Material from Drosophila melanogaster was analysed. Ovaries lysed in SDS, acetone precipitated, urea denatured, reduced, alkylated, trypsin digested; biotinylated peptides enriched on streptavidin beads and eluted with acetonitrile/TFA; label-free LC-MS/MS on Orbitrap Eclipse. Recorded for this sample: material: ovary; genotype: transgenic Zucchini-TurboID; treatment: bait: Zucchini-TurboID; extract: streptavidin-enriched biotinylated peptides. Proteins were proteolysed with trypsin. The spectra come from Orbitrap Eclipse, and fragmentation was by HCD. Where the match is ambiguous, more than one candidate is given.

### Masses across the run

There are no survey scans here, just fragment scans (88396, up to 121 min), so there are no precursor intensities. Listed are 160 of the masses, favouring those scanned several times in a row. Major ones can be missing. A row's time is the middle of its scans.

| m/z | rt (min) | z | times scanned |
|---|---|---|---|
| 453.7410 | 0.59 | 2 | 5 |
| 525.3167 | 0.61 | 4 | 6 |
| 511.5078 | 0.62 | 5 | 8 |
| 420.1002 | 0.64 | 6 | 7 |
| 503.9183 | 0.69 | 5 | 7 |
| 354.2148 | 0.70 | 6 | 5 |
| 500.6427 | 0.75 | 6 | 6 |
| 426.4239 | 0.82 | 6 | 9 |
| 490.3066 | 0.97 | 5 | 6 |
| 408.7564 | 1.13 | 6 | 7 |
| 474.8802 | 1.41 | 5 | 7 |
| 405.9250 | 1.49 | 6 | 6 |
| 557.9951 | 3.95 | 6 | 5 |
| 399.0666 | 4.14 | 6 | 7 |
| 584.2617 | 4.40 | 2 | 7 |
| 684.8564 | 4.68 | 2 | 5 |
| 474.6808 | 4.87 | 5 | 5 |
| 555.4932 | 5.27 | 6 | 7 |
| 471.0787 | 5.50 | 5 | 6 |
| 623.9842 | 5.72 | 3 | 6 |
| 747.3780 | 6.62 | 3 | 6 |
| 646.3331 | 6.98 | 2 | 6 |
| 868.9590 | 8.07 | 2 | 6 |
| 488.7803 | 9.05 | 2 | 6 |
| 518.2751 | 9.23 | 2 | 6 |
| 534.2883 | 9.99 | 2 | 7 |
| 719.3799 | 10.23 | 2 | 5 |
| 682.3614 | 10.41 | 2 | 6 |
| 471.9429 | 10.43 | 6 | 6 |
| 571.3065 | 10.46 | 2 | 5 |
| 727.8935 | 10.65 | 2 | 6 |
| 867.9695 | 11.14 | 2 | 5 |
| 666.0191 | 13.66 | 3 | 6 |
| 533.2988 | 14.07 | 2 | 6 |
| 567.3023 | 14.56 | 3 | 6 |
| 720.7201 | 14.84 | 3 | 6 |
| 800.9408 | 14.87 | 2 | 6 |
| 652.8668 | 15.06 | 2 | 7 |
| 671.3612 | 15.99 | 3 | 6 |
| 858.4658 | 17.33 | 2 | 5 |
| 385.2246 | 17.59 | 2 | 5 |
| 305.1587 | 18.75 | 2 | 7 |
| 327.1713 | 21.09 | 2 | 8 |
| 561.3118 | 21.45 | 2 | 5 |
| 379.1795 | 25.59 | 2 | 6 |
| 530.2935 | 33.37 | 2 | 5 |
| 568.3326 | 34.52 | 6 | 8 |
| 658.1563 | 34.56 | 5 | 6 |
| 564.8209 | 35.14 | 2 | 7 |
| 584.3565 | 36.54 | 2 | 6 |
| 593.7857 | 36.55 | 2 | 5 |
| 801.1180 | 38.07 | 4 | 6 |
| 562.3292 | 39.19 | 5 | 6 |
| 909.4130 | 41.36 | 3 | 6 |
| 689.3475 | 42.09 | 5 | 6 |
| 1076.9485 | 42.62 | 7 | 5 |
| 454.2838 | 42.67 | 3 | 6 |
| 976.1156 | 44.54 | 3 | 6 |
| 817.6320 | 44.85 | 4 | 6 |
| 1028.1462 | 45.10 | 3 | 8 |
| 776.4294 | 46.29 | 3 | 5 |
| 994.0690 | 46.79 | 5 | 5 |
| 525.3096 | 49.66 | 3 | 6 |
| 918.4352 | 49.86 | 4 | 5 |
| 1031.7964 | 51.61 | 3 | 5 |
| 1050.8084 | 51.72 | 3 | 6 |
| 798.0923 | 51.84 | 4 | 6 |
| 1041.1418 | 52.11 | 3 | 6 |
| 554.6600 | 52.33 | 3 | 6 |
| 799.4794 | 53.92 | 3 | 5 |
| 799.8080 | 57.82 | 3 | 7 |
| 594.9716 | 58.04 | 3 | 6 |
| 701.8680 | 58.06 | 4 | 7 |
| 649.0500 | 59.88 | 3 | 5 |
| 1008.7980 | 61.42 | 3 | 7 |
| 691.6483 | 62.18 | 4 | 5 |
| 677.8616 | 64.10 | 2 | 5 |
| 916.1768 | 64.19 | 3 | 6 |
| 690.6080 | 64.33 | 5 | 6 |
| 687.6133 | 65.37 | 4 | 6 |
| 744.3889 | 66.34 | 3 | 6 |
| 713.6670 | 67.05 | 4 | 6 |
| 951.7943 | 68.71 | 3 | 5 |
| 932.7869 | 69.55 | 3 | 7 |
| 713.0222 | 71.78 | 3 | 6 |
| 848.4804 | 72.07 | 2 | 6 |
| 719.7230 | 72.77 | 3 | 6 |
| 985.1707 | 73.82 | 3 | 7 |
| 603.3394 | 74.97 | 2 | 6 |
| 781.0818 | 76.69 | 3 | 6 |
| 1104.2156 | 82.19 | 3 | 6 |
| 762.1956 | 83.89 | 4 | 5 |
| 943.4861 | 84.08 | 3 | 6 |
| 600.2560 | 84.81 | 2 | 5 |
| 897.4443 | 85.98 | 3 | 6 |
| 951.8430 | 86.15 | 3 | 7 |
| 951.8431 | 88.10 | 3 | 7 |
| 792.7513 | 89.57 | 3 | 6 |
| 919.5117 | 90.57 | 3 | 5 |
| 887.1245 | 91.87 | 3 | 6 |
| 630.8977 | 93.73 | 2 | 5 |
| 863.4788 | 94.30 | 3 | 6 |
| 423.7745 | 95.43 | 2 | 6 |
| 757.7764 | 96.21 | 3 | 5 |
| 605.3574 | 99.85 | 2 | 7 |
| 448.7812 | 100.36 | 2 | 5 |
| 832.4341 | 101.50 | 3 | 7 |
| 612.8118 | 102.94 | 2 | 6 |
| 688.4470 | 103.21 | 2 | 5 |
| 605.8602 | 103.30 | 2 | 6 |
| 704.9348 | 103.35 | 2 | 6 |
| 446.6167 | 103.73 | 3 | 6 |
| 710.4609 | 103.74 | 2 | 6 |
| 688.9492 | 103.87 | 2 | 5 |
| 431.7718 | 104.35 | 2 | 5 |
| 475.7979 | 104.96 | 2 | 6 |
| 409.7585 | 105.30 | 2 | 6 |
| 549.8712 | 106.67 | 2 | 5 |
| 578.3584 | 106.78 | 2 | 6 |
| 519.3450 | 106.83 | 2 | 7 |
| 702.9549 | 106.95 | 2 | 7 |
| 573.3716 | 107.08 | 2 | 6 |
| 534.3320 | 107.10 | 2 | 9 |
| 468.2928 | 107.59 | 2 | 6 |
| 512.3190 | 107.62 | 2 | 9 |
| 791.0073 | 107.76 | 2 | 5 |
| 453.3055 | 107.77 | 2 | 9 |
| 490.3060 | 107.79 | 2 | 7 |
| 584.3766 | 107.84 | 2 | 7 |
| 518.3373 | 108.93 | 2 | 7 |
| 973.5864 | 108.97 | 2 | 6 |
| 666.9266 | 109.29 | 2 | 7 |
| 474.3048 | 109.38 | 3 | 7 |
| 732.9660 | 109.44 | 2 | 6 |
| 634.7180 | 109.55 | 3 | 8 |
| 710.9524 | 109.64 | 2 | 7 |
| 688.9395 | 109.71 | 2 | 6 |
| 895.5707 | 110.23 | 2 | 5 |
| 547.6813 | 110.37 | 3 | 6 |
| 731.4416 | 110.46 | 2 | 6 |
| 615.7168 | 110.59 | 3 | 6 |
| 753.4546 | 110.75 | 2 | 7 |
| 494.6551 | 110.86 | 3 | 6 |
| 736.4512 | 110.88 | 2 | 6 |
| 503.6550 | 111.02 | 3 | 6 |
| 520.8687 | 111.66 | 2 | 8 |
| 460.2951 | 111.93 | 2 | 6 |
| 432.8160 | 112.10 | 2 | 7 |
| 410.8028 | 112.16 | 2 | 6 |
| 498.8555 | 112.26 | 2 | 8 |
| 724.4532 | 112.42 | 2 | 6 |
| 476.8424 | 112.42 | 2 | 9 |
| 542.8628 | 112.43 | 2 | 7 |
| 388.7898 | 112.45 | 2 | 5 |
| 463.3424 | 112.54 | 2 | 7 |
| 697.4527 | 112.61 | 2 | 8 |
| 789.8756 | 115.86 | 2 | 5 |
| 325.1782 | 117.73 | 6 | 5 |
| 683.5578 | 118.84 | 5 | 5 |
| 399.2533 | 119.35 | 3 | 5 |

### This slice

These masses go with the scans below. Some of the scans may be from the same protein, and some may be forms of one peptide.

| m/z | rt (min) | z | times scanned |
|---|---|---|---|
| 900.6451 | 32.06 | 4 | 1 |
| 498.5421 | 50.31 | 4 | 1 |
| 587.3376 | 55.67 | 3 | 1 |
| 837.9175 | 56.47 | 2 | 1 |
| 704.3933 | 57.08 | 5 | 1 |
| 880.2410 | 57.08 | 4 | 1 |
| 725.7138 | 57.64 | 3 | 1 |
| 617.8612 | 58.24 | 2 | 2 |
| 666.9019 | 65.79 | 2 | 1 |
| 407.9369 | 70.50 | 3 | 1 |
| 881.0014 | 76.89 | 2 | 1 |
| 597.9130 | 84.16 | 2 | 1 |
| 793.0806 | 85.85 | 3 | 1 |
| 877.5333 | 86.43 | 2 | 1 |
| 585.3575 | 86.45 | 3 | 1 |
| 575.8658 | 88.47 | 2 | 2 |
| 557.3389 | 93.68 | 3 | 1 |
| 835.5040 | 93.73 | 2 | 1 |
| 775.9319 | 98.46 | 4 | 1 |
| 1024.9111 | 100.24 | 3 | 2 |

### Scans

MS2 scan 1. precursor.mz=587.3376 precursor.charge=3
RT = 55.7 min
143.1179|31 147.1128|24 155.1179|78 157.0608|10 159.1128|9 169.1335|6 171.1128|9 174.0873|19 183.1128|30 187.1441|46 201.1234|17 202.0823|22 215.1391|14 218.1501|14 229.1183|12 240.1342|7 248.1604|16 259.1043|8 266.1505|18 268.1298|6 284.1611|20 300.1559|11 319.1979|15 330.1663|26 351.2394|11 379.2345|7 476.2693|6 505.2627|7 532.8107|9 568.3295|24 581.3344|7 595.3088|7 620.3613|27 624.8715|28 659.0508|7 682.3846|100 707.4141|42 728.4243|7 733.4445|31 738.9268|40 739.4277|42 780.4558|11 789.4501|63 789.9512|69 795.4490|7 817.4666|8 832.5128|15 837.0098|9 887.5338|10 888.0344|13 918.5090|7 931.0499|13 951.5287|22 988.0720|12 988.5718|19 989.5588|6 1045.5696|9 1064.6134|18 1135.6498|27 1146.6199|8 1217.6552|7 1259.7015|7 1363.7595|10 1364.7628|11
Interpretation: no peptide assigned

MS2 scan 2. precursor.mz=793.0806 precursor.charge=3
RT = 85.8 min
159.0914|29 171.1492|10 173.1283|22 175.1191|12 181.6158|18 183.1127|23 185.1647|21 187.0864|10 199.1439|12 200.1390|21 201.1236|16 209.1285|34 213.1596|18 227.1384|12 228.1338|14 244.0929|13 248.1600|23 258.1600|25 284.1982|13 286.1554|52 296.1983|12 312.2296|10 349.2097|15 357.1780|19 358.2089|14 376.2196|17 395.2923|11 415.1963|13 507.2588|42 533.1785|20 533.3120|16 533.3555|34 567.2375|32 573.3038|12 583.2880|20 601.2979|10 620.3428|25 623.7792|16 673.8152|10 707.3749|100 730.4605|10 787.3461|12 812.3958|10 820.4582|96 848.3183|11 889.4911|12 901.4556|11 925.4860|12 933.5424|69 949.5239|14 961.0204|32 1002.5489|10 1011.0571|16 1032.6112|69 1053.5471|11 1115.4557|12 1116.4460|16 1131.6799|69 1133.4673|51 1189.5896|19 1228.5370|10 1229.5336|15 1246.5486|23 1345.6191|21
Interpretation: VWESVC(+57.02)SNNGIVVLLSLMQTK, very high, 99%
Protein: Protein mahjong (mahj, Q9W2F2)
Annotation: 707.3749: y_6 | 820.4582: y_7 | 1032.6112: y_9 | 933.5424: y_8 | 1131.6799: y_10 | 286.1554: b_2 | 1133.4673: b_10 | 507.2588: y_4 | 159.0914: immonium W | 620.3428: y_5 | 258.1600: a_2 | 183.1127: internal LS-H2O | 248.1600: y_2 | 1246.5486: b_11 | 173.1283: internal LS-CO | 1345.6191: b_12 | 185.1647: internal IV-CO | 583.2880: b_5-H2O | 213.1596: internal IV | 376.2196: y_3 | 1116.4460: b_10-NH3 | 201.1236: internal LS | 1229.5336: b_11-NH3 | 358.2089: y_3-H2O | 415.1963: b_3 | 199.1439: internal VV | 1115.4557: b_10-H2O | 573.3038: a_5 | 312.2296: internal IVV | 171.1492: internal VV-CO | 1228.5370: b_11-H2O | 601.2979: b_5

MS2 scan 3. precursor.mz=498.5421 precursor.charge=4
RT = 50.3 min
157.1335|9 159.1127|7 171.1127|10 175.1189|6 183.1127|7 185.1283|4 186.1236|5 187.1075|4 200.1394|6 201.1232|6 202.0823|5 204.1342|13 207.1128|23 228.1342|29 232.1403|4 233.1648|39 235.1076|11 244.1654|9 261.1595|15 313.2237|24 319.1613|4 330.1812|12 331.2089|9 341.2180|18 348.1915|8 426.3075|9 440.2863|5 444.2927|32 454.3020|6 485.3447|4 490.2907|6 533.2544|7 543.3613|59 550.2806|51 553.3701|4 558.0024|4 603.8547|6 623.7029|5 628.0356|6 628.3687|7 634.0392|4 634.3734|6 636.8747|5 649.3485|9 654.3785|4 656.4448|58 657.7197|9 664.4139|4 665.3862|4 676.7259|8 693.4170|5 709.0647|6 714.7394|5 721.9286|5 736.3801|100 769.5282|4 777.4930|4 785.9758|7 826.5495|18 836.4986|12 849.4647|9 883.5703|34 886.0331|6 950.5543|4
Interpretation: SNAVKALTGGIAMLFKKNK, high, 90%
Protein: Dihydrolipoyl dehydrogenase (Dld, Q9VVL7)
Annotation: 490.2907: y_8++ | 603.8547: y_11++ | 202.0823: b_2 | 664.4139: y_5 | 654.3785: y_12++ | 777.4930: y_6
Probably mixed in: LGGLLVIVGR [z=2] - 171.1127: b_2 | 175.1189: y_1 | 228.1342: b_3 | 232.1403: y_2 | 331.2089: y_3 | 341.2180: b_4 | 444.2927: y_4 | 454.3020: b_5 | 543.3613: y_5 | 553.3701: b_6 | 656.4448: y_6 | 769.5282: y_7 | 826.5495: y_8 | 883.5703: y_9

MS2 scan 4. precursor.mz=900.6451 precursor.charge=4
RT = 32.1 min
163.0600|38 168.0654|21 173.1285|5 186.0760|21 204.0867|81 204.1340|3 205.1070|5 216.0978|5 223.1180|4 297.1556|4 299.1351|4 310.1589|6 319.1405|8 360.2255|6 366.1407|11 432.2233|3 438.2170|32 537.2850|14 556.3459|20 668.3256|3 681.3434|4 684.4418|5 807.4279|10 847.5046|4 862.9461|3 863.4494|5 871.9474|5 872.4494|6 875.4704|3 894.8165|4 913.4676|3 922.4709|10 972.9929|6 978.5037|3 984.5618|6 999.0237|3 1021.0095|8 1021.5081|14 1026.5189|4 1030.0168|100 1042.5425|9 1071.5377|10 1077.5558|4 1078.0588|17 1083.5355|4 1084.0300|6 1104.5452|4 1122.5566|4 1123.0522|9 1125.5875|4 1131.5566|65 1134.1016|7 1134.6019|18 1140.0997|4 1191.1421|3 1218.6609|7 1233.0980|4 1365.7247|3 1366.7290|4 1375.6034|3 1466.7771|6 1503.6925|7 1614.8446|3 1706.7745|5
Interpretation: N(+1540.53)TTEFTFSFHYKPVGVGK, high, 90%
Protein: Lipid scramblase CLPTM1L (Dmel\CG4332, Q9VYG3)
Annotation: 1030.0168: Y0++ | 204.0867: oxonium HexNAc | 1131.5566: Y1++ | 186.0760: oxonium HexNAc-H2O | 168.0654: oxonium HexNAc-2H2O | 556.3459: y_6 | 366.1407: oxonium HexHexNAc | 807.4279: y_14++ | 922.4709: y_16++ | 1218.6609: y_11 | 1503.6925: b_12 | 360.2255: y_4 | 972.9929: y_17++ | 984.5618: y_9 | 1466.7771: y_13 | 872.4494: y_15++ isotope | 216.0978: b_2 | 871.9474: y_15++ | 684.4418: y_7 | 863.4494: y_15-H2O++ isotope | 847.5046: y_8 | 1366.7290: y_12 isotope | 1233.0980: Y2++ | 299.1351: b_3-H2O | 1365.7247: y_12 | 204.1340: y_2 | 862.9461: y_15-H2O++ | 1375.6034: b_11 | 913.4676: y_16-H2O++

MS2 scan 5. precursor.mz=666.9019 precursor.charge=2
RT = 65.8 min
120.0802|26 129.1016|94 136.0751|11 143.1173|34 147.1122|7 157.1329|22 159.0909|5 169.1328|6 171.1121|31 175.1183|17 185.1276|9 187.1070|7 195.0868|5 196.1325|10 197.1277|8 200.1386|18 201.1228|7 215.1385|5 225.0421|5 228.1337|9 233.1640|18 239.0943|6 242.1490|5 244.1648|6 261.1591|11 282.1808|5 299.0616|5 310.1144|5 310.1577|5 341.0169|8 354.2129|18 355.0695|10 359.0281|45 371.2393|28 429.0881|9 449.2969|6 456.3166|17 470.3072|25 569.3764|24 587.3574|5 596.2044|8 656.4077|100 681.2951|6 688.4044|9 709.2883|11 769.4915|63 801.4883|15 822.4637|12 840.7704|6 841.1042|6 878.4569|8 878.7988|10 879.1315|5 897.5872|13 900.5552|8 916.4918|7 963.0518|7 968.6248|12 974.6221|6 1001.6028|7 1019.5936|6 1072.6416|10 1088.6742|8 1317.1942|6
Interpretation: LFATVLTMPVLK, high, 90%
Protein: Probable ATP-dependent RNA helicase Dbp73D (Dbp73D, P26802)
Annotation: 129.1016: y_1-H2O | 120.0802: immonium F | 233.1640: a_2 | 456.3166: y_4 | 801.4883: y_7 | 261.1591: b_2 | 1072.6416: y_10 | 688.4044: y_6 | 900.5552: y_8 | 1001.6028: y_9 | 147.1122: y_1 | 587.3574: y_5

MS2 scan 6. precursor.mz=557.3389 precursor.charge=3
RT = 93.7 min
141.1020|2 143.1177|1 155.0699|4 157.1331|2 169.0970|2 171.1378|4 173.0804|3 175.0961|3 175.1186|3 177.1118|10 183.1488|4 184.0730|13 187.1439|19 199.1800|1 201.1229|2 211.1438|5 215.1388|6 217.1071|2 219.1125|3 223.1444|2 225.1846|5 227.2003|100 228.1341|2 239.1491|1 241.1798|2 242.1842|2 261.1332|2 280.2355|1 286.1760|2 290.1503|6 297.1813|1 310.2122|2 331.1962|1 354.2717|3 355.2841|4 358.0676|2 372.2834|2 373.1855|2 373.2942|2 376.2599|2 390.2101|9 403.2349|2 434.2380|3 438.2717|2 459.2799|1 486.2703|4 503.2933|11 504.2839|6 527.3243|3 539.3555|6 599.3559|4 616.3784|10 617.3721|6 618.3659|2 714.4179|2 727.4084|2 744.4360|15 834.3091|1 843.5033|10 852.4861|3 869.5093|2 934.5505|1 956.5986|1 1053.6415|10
Interpretation: TLAFAIPIVQLLSQR, very high, 99%
Protein: Probable ATP-dependent RNA helicase Dbp73D (Dbp73D, P26802)
Annotation: 187.1439: a_2 | 744.4360: y_6 | 503.2933: y_4 | 1053.6415: y_9 | 616.3784: y_5 | 843.5033: y_7 | 390.2101: y_3 | 504.2839: b_5 | 215.1388: b_2 | 290.1503: internal AFA | 486.2703: b_5-H2O | 599.3559: b_6-H2O | 175.1186: y_1 | 527.3243: y_9++ | 403.2349: internal LAFA | 714.4179: b_7 | 286.1760: b_3 | 438.2717: internal PIVQ | 310.2122: internal PIV | 373.1855: y_3-NH3 | 727.4084: y_6-NH3

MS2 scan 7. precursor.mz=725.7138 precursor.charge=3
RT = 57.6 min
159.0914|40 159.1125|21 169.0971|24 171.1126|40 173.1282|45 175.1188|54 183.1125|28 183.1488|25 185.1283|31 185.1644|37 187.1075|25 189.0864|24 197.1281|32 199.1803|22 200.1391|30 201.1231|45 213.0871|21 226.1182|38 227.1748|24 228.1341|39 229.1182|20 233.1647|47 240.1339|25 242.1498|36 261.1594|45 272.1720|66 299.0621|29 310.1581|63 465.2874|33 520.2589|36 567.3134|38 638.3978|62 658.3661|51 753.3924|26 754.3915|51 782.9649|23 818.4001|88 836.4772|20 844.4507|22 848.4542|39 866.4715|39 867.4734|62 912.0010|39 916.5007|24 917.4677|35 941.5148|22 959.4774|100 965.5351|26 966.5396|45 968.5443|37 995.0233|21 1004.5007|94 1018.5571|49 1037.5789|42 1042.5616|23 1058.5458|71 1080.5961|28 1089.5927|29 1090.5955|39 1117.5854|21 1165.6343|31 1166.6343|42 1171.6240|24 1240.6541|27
Interpretation: SETVRSALDVLSVC(+57.02)C(+57.02)IIPR, very high, 98%
Protein: Protein mahjong (mahj, Q9W2F2)
Annotation: 959.4774: b_9 | 1004.5007: y_8 | 818.4001: y_6 | 1058.5458: b_10 | 272.1720: y_2 | 175.1188: y_1 | 658.3661: y_5 | 917.4677: y_7 | 1240.6541: b_12-H2O | 1171.6240: b_11 | 189.0864: a_2 | 844.4507: b_8 | 1117.5854: y_9

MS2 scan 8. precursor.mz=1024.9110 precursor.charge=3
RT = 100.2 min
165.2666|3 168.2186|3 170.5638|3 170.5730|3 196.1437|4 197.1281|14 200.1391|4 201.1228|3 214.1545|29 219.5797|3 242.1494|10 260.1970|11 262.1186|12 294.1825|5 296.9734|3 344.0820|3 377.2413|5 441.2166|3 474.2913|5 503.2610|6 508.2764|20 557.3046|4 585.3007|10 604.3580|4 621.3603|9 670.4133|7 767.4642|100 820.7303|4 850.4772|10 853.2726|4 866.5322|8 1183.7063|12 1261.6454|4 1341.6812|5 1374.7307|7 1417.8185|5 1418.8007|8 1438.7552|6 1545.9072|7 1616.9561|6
Interpretation: QIFNVNTLDLQAVAKSFGFLVPPVVDLK, high, 90%
Protein: Probable ATP-dependent RNA helicase pitchoune (pit, Q9VD51)
Annotation: 767.4642: y_7 | 214.1545: a_2 | 508.2764: internal PPVVD | 197.1281: internal VP | 1183.7063: y_11 | 262.1186: internal FN | 260.1970: y_2 | 242.1494: b_2 | 585.3007: b_5-NH3 | 621.3603: internal PPVVDL | 866.5322: y_8 | 670.4133: y_6 | 1545.9072: y_14 | 503.2610: b_4 | 1616.9561: y_15 | 1438.7552: b_13-H2O | 1417.8185: y_13 | 474.2913: y_4 | 294.1825: internal VPP | 200.1391: internal AK

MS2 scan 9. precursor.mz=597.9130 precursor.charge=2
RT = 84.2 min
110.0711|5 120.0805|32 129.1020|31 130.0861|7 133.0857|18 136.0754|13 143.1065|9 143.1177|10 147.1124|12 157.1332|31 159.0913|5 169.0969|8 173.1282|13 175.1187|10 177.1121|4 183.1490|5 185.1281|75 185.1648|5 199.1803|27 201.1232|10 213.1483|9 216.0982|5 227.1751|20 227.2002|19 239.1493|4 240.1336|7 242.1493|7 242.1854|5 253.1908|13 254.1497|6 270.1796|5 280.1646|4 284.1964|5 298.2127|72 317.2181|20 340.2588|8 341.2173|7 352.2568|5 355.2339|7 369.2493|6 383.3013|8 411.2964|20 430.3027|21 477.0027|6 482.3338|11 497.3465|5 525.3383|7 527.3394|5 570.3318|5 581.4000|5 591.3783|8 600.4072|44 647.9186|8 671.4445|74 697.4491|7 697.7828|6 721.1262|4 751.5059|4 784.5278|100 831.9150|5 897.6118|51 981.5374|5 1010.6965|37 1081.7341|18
Interpretation: IALLLAGIIGLK, very high, 99%
Protein: Osiris 12 (Osi12, Q9VNN2)
Annotation: 784.5278: y_8 | 185.1281: b_2 | 671.4445: y_7 | 298.2127: b_3 | 897.6118: y_9 | 600.4072: y_6 | 1010.6965: y_10 | 157.1332: a_2 | 129.1020: y_1-H2O | 199.1803: internal LL-CO | 430.3027: y_4 | 227.1751: internal LL | 317.2181: y_3 | 411.2964: b_4 | 1081.7341: y_11 | 147.1124: y_1 | 340.2588: internal LLL | 383.3013: a_4 | 242.1493: internal LAG | 355.2339: internal LLAG | 130.0861: y_1-NH3 | 341.2173: internal GIIG | 284.1964: internal GII | 242.1854: y_2-H2O

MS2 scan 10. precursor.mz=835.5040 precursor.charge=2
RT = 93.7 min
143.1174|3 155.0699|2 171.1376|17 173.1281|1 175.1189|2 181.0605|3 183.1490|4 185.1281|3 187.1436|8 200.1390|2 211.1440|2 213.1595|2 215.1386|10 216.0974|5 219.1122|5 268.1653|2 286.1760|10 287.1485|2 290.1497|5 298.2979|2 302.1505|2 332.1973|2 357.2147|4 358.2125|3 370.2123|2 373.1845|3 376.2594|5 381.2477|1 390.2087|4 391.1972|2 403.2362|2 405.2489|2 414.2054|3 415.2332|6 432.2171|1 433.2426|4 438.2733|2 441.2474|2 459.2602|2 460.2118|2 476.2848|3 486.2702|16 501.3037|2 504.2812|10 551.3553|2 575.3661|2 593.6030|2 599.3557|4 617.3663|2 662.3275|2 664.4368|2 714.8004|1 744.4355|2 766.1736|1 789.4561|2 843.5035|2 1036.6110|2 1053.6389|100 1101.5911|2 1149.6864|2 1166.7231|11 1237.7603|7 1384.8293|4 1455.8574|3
Same neutral mass as scan 6, in a different charge state and at about the same time. Shared peaks include that scan's b_2, b_3, b_5, y_1, y_3, y_6, y_7 and y_9.
Interpretation: TLAFAIPIVQLLSQR, very high, 99%
Protein: Probable ATP-dependent RNA helicase Dbp73D (Dbp73D, P26802)
Annotation: 1053.6389: y_9 | 486.2702: b_5-H2O | 1166.7231: y_10 | 215.1386: b_2 | 286.1760: b_3 | 504.2812: b_5 | 187.1436: a_2 | 1237.7603: y_11 | 415.2332: b_4-H2O | 290.1497: internal AFA | 219.1122: internal AF | 216.0974: internal SQ | 433.2426: b_4 | 390.2087: y_3 | 183.1490: internal IP-CO | 599.3557: b_6-H2O | 1384.8293: y_12 | 476.2848: a_5 | 1455.8574: y_13 | 185.1281: internal LA | 373.1845: y_3-NH3 | 843.5035: y_7 | 268.1653: b_3-H2O | 403.2362: internal LAFA | 175.1189: y_1 | 405.2489: a_4 | 1036.6110: b_10-H2O | 617.3663: b_6 | 744.4355: y_6 | 551.3553: internal PIVQL | 438.2733: internal PIVQ | 664.4368: internal PIVQLL | 213.1595: internal IV | 211.1440: internal IP | 332.1973: internal LAF

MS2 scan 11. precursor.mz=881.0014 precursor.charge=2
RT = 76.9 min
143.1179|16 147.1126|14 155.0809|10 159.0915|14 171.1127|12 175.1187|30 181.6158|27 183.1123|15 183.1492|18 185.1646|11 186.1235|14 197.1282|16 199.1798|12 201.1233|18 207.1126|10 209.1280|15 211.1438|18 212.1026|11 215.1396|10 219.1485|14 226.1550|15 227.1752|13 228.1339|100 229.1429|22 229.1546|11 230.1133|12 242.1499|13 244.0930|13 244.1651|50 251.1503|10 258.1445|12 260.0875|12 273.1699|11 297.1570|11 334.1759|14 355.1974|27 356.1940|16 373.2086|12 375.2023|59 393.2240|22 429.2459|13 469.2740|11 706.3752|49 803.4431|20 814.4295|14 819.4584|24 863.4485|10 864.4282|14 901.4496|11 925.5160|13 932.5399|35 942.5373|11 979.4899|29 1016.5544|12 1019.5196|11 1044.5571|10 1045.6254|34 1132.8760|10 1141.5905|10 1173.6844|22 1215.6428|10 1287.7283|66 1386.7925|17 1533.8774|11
Interpretation: LNFVNQLLLGYIEPK, very high, 99%
Protein: Uncharacterized protein (Dmel\CG4066, Q9VGA8)
Annotation: 228.1339: b_2 | 1287.7283: y_11 | 375.2023: b_3 | 244.1651: y_2 | 706.3752: y_6 | 932.5399: y_8 | 1045.6254: y_9 | 355.1974: y_3-H2O | 819.4584: y_7 | 1173.6844: y_10 | 1386.7925: y_12 | 356.1940: internal NQL | 143.1179: internal LG-CO | 226.1550: y_2-H2O | 147.1126: y_1 | 334.1759: internal LGY | 242.1499: internal QL | 227.1752: internal LL | 925.5160: b_8-NH3 | 171.1127: internal LG | 373.2086: y_3 | 199.1798: internal LL-CO | 1533.8774: y_13 | 942.5373: b_8 | 469.2740: internal NQLL

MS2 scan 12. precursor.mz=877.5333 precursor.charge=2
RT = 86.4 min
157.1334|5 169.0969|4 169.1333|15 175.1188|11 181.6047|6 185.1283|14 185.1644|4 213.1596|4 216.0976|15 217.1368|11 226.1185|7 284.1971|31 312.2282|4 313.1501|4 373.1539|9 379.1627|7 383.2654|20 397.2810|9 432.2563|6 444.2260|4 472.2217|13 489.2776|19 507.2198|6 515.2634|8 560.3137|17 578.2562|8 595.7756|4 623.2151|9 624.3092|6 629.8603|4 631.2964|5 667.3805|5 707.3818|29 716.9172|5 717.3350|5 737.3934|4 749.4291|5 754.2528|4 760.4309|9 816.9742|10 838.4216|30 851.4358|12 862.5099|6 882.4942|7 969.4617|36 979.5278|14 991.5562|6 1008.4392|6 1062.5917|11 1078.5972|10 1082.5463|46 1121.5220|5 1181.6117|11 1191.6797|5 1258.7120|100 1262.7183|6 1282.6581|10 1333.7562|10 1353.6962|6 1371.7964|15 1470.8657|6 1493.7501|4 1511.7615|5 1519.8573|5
Interpretation: ALVVLPVAELALQVYR, very high, 99%
Protein: Probable ATP-dependent RNA helicase Dbp73D (Dbp73D, P26802)
Annotation: 1258.7120: y_11 | 284.1971: b_3 | 383.2654: b_4 | 1371.7964: y_12 | 185.1283: b_2 | 175.1188: y_1 | 1062.5917: y_9 | 991.5562: y_8 | 1470.8657: y_13 | 862.5099: y_7 | 749.4291: y_6 | 157.1334: a_2 | 629.8603: y_11++ | 312.2282: internal LVV

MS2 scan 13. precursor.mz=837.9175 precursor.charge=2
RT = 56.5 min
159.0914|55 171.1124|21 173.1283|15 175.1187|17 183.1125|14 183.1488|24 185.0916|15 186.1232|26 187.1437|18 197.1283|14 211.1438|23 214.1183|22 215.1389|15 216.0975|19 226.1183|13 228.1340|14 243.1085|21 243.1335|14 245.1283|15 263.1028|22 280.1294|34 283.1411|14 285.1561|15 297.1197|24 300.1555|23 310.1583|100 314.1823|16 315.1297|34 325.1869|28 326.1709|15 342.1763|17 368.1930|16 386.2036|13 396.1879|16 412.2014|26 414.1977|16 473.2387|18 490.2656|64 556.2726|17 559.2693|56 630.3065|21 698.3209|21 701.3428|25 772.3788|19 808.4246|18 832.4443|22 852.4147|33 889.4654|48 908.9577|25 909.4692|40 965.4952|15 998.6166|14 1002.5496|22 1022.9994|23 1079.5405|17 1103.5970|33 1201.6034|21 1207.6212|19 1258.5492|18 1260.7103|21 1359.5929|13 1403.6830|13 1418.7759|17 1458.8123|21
Interpretation: EANVAAAFGK(+226.08)PINF, low, 40%
Protein: Dihydrolipoyl dehydrogenase (Dld, Q9VVL7), if the peptide is right
Annotation: 490.2656: y_4 | 315.1297: b_3 | 280.1294: y_2 | 297.1197: b_3-H2O | 263.1028: y_2-NH3 | 473.2387: y_4-NH3 | 556.2726: b_6 | 414.1977: b_4 | 396.1879: b_4-H2O | 386.2036: a_4

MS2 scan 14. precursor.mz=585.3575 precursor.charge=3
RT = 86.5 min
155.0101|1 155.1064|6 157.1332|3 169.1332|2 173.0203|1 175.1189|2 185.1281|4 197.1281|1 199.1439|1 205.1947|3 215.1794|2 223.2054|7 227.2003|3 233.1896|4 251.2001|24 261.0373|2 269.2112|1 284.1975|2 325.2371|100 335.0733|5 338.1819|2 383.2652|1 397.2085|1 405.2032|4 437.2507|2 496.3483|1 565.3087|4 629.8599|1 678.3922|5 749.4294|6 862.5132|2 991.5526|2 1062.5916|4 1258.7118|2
Same neutral mass as scan 12, in a different charge state and at about the same time. Shared peaks include that scan's b_4, y_1, y_6, y_7, y_8, y_9, y_11 and y_11++.
Interpretation: ALVVLPVAELALQVYR, very high, 99%
Protein: Probable ATP-dependent RNA helicase Dbp73D (Dbp73D, P26802)
Annotation: 749.4294: y_6 | 678.3922: y_5 | 185.1281: b_2 | 565.3087: y_4 | 1062.5916: y_9 | 157.1332: a_2 | 862.5132: y_7 | 284.1975: b_3 | 437.2507: y_3 | 175.1189: y_1 | 338.1819: y_2 | 991.5526: y_8 | 1258.7118: y_11 | 383.2652: b_4 | 397.2085: internal PVAE | 496.3483: b_5 | 629.8599: y_11++

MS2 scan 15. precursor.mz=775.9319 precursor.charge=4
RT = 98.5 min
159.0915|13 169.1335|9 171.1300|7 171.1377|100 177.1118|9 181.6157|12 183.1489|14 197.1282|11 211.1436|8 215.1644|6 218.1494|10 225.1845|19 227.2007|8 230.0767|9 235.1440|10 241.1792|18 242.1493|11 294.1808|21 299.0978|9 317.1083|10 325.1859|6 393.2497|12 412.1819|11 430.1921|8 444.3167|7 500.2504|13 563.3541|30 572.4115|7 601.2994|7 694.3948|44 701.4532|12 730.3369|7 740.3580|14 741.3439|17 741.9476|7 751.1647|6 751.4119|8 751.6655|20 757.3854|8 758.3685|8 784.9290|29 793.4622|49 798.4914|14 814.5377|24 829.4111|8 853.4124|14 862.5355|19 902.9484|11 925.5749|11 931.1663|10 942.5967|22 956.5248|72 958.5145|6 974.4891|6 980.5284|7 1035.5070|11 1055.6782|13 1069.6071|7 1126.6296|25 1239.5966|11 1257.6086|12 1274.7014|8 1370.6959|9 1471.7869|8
Interpretation: VPLNEFEFSWQKIADIQLQLEKLIAK, very high, 99%
Protein: Probable ATP-dependent RNA helicase pitchoune (pit, Q9VD51)
Annotation: 814.5377: y_7 | 942.5967: y_8 | 751.6655: y_25++++ 2nd isotope | 862.5355: y_15++ | 798.4914: y_14++ | 159.0915: immonium W | 1055.6782: y_9 | 701.4532: y_6 | 925.5749: y_8-NH3 | 902.9484: b_15++ | 197.1282: b_2 | 218.1494: y_2 | 931.1663: y_23+++ | 169.1335: a_2 | 829.4111: b_7 | 751.4119: y_25++++ isotope | 1274.7014: y_21++ | 444.3167: y_4 | 572.4115: y_5 | 741.9476: y_13++ | 601.2994: internal PLNEF | 730.3369: internal PLNEFE | 325.1859: internal PLN | 751.1647: y_25++++

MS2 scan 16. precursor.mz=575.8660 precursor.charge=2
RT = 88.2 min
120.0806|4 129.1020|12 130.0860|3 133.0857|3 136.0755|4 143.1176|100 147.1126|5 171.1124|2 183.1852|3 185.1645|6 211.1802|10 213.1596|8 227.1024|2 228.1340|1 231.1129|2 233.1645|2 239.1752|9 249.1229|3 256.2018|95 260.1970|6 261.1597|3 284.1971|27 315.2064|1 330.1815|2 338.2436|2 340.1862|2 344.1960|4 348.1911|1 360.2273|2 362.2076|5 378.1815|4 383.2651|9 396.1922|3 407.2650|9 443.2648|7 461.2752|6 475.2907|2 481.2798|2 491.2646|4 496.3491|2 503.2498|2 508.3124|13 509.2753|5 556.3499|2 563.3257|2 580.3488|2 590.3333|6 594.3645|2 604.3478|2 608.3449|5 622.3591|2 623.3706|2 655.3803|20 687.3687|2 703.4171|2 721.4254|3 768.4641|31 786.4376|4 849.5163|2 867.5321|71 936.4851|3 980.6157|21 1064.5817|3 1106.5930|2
Interpretation: (+57.02)-LLVLFTFLK, moderate, 80%
Protein: Probable ATP-dependent RNA helicase pitchoune (pit, Q9VD51), if the peptide is right
Annotation: 143.1176: a_1 | 256.2018: a_2 | 867.5321: y_7 | 768.4641: y_6 | 284.1971: b_2 | 980.6157: y_8 | 655.3803: y_5 | 508.3124: y_4 | 129.1020: y_1-H2O | 407.2650: y_3 | 383.2651: b_3 | 213.1596: internal LV | 185.1645: internal LV-CO | 461.2752: internal VLFT | 260.1970: y_2 | 362.2076: internal LFT | 509.2753: internal LFTF | 147.1126: y_1 | 120.0806: immonium F | 344.1960: internal LFT-H2O | 378.1815: internal FTF-H2O | 249.1229: internal FT | 261.1597: internal LF | 396.1922: internal FTF | 130.0860: y_1-NH3 | 360.2273: internal VLF | 171.1124: b_1 | 496.3491: b_4 | 849.5163: y_7-H2O | 231.1129: internal FT-H2O | 233.1645: internal LF-CO

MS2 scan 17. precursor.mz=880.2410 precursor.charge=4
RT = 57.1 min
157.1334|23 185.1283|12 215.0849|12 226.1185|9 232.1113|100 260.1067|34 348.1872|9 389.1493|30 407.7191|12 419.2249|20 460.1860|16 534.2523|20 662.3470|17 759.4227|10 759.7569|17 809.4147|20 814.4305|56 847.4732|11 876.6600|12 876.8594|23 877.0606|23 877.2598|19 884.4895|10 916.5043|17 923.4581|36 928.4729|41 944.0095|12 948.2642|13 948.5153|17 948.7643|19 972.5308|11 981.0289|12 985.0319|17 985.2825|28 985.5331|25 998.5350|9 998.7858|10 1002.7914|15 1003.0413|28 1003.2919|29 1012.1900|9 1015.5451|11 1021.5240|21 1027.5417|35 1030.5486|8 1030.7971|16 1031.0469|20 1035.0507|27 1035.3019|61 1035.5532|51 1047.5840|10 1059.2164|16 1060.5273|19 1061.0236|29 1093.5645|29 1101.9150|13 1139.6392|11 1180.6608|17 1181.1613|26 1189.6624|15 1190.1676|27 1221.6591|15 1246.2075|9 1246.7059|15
Interpretation: ALTGGIAMLFKKNKVTQLTGFGTIVNPNEVEVK, high, 90%
Protein: Dihydrolipoyl dehydrogenase (Dld, Q9VVL7)
Annotation: 814.4305: y_7 | 928.4729: y_8 | 1027.5417: y_9 | 1190.1676: b_23++ isotope | 1181.1613: b_23-NH3++ | 157.1334: a_2 | 419.2249: internal LTGF | 759.7569: b_22+++ | 1180.6608: b_23-H2O++ | 1246.7059: b_24++ isotope | 1189.6624: b_23++ | 407.7191: y_7++ | 185.1283: b_2 | 1246.2075: b_24++

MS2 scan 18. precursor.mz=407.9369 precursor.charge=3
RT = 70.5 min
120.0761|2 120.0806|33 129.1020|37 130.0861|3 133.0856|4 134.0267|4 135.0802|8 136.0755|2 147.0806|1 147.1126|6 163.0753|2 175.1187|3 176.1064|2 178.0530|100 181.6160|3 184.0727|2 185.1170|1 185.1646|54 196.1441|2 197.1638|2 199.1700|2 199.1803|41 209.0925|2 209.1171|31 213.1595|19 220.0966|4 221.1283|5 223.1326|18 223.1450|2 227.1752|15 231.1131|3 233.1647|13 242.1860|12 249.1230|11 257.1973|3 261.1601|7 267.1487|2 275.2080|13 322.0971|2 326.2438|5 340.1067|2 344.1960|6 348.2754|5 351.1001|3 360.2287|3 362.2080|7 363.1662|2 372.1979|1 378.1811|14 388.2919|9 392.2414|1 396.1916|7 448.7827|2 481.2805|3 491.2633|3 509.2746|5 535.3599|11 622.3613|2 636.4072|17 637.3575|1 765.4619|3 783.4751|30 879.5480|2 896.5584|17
Interpretation: LLVLFTFLKK, very high, 99%
Protein: Probable ATP-dependent RNA helicase pitchoune (pit, Q9VD51)
Annotation: 199.1803: a_2 | 129.1020: y_1-H2O | 120.0806: immonium F | 783.4751: y_6 | 636.4072: y_5 | 896.5584: y_7 | 227.1752: b_2 | 378.1811: internal FTF-H2O | 275.2080: y_2 | 535.3599: y_4 | 388.2919: y_3 | 362.2080: internal LFT | 396.1916: internal FTF | 147.1126: y_1 | 344.1960: internal LFT-H2O | 326.2438: b_3 | 509.2746: internal LFTF | 130.0861: y_1-NH3 | 765.4619: y_6-H2O | 360.2287: internal VLF | 257.1973: y_2-H2O | 448.7827: y_7++ | 392.2414: y_6++

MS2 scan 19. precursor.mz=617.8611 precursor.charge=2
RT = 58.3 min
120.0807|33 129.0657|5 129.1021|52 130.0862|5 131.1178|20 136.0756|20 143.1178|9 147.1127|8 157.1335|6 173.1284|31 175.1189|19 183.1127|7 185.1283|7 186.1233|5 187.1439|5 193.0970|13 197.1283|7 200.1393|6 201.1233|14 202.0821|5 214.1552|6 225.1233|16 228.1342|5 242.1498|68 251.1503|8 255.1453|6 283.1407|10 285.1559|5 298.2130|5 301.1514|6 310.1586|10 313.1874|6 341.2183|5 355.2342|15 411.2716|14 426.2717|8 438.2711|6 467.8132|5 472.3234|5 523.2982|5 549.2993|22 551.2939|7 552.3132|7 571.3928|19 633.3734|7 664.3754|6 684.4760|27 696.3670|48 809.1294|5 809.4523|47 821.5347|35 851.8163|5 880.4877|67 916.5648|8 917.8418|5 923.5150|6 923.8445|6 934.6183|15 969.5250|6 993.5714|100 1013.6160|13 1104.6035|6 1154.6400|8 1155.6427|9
Interpretation: LQLALFSSLSR, very high, 99%
Protein: Lipid scramblase CLPTM1L (Dmel\CG4332, Q9VYG3)
Annotation: 993.5714: y_9 | 242.1498: b_2 | 880.4877: y_8 | 696.3670: y_6 | 809.4523: y_7 | 120.0807: immonium F | 549.2993: y_5 | 175.1189: y_1 | 225.1233: b_2-NH3 | 355.2342: b_3 | 426.2717: b_4 | 552.3132: y_10-H2O++ | 185.1283: internal LA | 157.1335: internal LA-CO | 1104.6035: y_10-NH3 | 313.1874: internal QLA | 214.1552: a_2 | 298.2130: internal LAL
Probably mixed in: LSINTQLLARVDMLMKVGKNNFRPPPK [z=5] - 147.1127: y_1 | 201.1233: b_2 | 341.2183: y_3 | 438.2711: y_4 | 969.5250: y_8 | 1154.6400: y_10

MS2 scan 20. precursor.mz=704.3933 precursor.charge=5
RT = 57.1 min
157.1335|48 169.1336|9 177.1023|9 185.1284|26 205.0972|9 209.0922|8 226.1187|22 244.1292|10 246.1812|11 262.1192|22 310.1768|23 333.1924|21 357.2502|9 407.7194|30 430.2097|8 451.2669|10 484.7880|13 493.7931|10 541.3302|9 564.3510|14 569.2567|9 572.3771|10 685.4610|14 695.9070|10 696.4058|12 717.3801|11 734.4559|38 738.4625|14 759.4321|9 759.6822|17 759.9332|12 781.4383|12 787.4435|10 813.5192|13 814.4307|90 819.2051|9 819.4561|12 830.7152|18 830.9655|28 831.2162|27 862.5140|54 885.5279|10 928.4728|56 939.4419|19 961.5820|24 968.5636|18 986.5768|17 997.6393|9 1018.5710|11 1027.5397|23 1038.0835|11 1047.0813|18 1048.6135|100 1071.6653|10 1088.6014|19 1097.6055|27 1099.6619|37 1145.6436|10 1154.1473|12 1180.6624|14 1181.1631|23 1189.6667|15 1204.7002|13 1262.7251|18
The same neutral mass as scan 17, at another charge and at about the same time. Shared peaks include that scan's b_2, b_23++, y_7, y_7++, y_8 and y_9.
Interpretation: ALTGGIAMLFKKNKVTQLTGFGTIVNPNEVEVK, low, 60%
Protein: Dihydrolipoyl dehydrogenase (Dld, Q9VVL7), if the peptide is right
Annotation: 814.4307: y_7 | 928.4728: y_8 | 157.1335: a_2 | 407.7194: y_7++ | 185.1284: b_2 | 1181.1631: b_23-NH3++ | 1027.5397: y_9 | 1189.6667: b_23++ | 1180.6624: b_23-H2O++ | 717.3801: y_6 | 246.1812: y_2 | 569.2567: internal PNEVE
Probably mixed in: GFGVSVQGIIIYR [z=2] - 205.0972: b_2 | 262.1192: b_3 | 451.2669: y_3 | 564.3510: y_4 | 734.4559: y_6 | 862.5140: y_7 | 961.5820: y_8 | 1048.6135: y_9 | 1204.7002: y_11

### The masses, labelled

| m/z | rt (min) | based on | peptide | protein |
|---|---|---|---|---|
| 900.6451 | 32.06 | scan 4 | N(+1540.53)TTEFTFSFHYKPVGVGK | Lipid scramblase CLPTM1L (Q9VYG3) |
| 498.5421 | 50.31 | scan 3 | SNAVKALTGGIAMLFKKNK | Dld |
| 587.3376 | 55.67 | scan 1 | not assigned | - |
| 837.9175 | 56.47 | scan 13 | EANVAAAFGK(+226.08)PINF (only a guess) | Dld, if the peptide is right |
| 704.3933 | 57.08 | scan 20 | ALTGGIAMLFKKNKVTQLTGFGTIVNPNEVEVK (uncertain) | Dld, if the peptide is right |
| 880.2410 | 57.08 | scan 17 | ALTGGIAMLFKKNKVTQLTGFGTIVNPNEVEVK | Dld |
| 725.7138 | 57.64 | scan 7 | SETVRSALDVLSVC(+57.02)C(+57.02)IIPR | mahj |
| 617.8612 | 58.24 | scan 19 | LQLALFSSLSR | Lipid scramblase CLPTM1L (Q9VYG3) |
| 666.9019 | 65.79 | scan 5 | LFATVLTMPVLK | Dbp73D |
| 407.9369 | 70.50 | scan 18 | LLVLFTFLKK | pit |
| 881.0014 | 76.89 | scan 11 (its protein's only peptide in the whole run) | LNFVNQLLLGYIEPK | Uncharacterized protein (Q9VGA8) (rests on one peptide) |
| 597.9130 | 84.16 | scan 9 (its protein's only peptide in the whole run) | IALLLAGIIGLK | Osi12 (rests on one peptide) |
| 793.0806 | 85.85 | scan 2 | VWESVC(+57.02)SNNGIVVLLSLMQTK | mahj |
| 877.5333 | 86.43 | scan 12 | ALVVLPVAELALQVYR | Dbp73D |
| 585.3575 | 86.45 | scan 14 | ALVVLPVAELALQVYR | Dbp73D |
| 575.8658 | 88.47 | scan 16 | (+57.02)-LLVLFTFLK (uncertain) | pit, if the peptide is right |
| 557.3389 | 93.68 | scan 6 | TLAFAIPIVQLLSQR | Dbp73D |
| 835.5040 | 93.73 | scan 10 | TLAFAIPIVQLLSQR | Dbp73D |
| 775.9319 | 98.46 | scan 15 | VPLNEFEFSWQKIADIQLQLEKLIAK | pit |
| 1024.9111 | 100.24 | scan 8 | QIFNVNTLDLQAVAKSFGFLVPPVVDLK | pit |

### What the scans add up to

- Scans 2 and 7: 2 peptides of Protein mahjong (mahj, Q9W2F2). These scans cover residues 685-703 and 789-809 of its 1544 residues.
- Scans 3 and 17: 2 peptides of Dihydrolipoyl dehydrogenase (Dld, Q9VVL7). These scans cover residues 124-161 of its 504 residues. Scans 13 and 20 may belong here too.
- Scans 4 and 19: 2 peptides of Lipid scramblase CLPTM1L (Dmel\CG4332, Q9VYG3). These scans cover residues 50-60 and 232-249 of its 562 residues.
- Scans 5, 6, 10, 12 and 14: 3 peptides of Probable ATP-dependent RNA helicase Dbp73D (Dbp73D, P26802). These scans cover residues 197-211, 218-233 and 380-391 of its 687 residues.
- Scans 8, 15 and 18: 3 peptides of Probable ATP-dependent RNA helicase pitchoune (pit, Q9VD51). These scans cover residues 421-430, 554-579 and 605-632 of its 680 residues. Scan 16 may belong here too.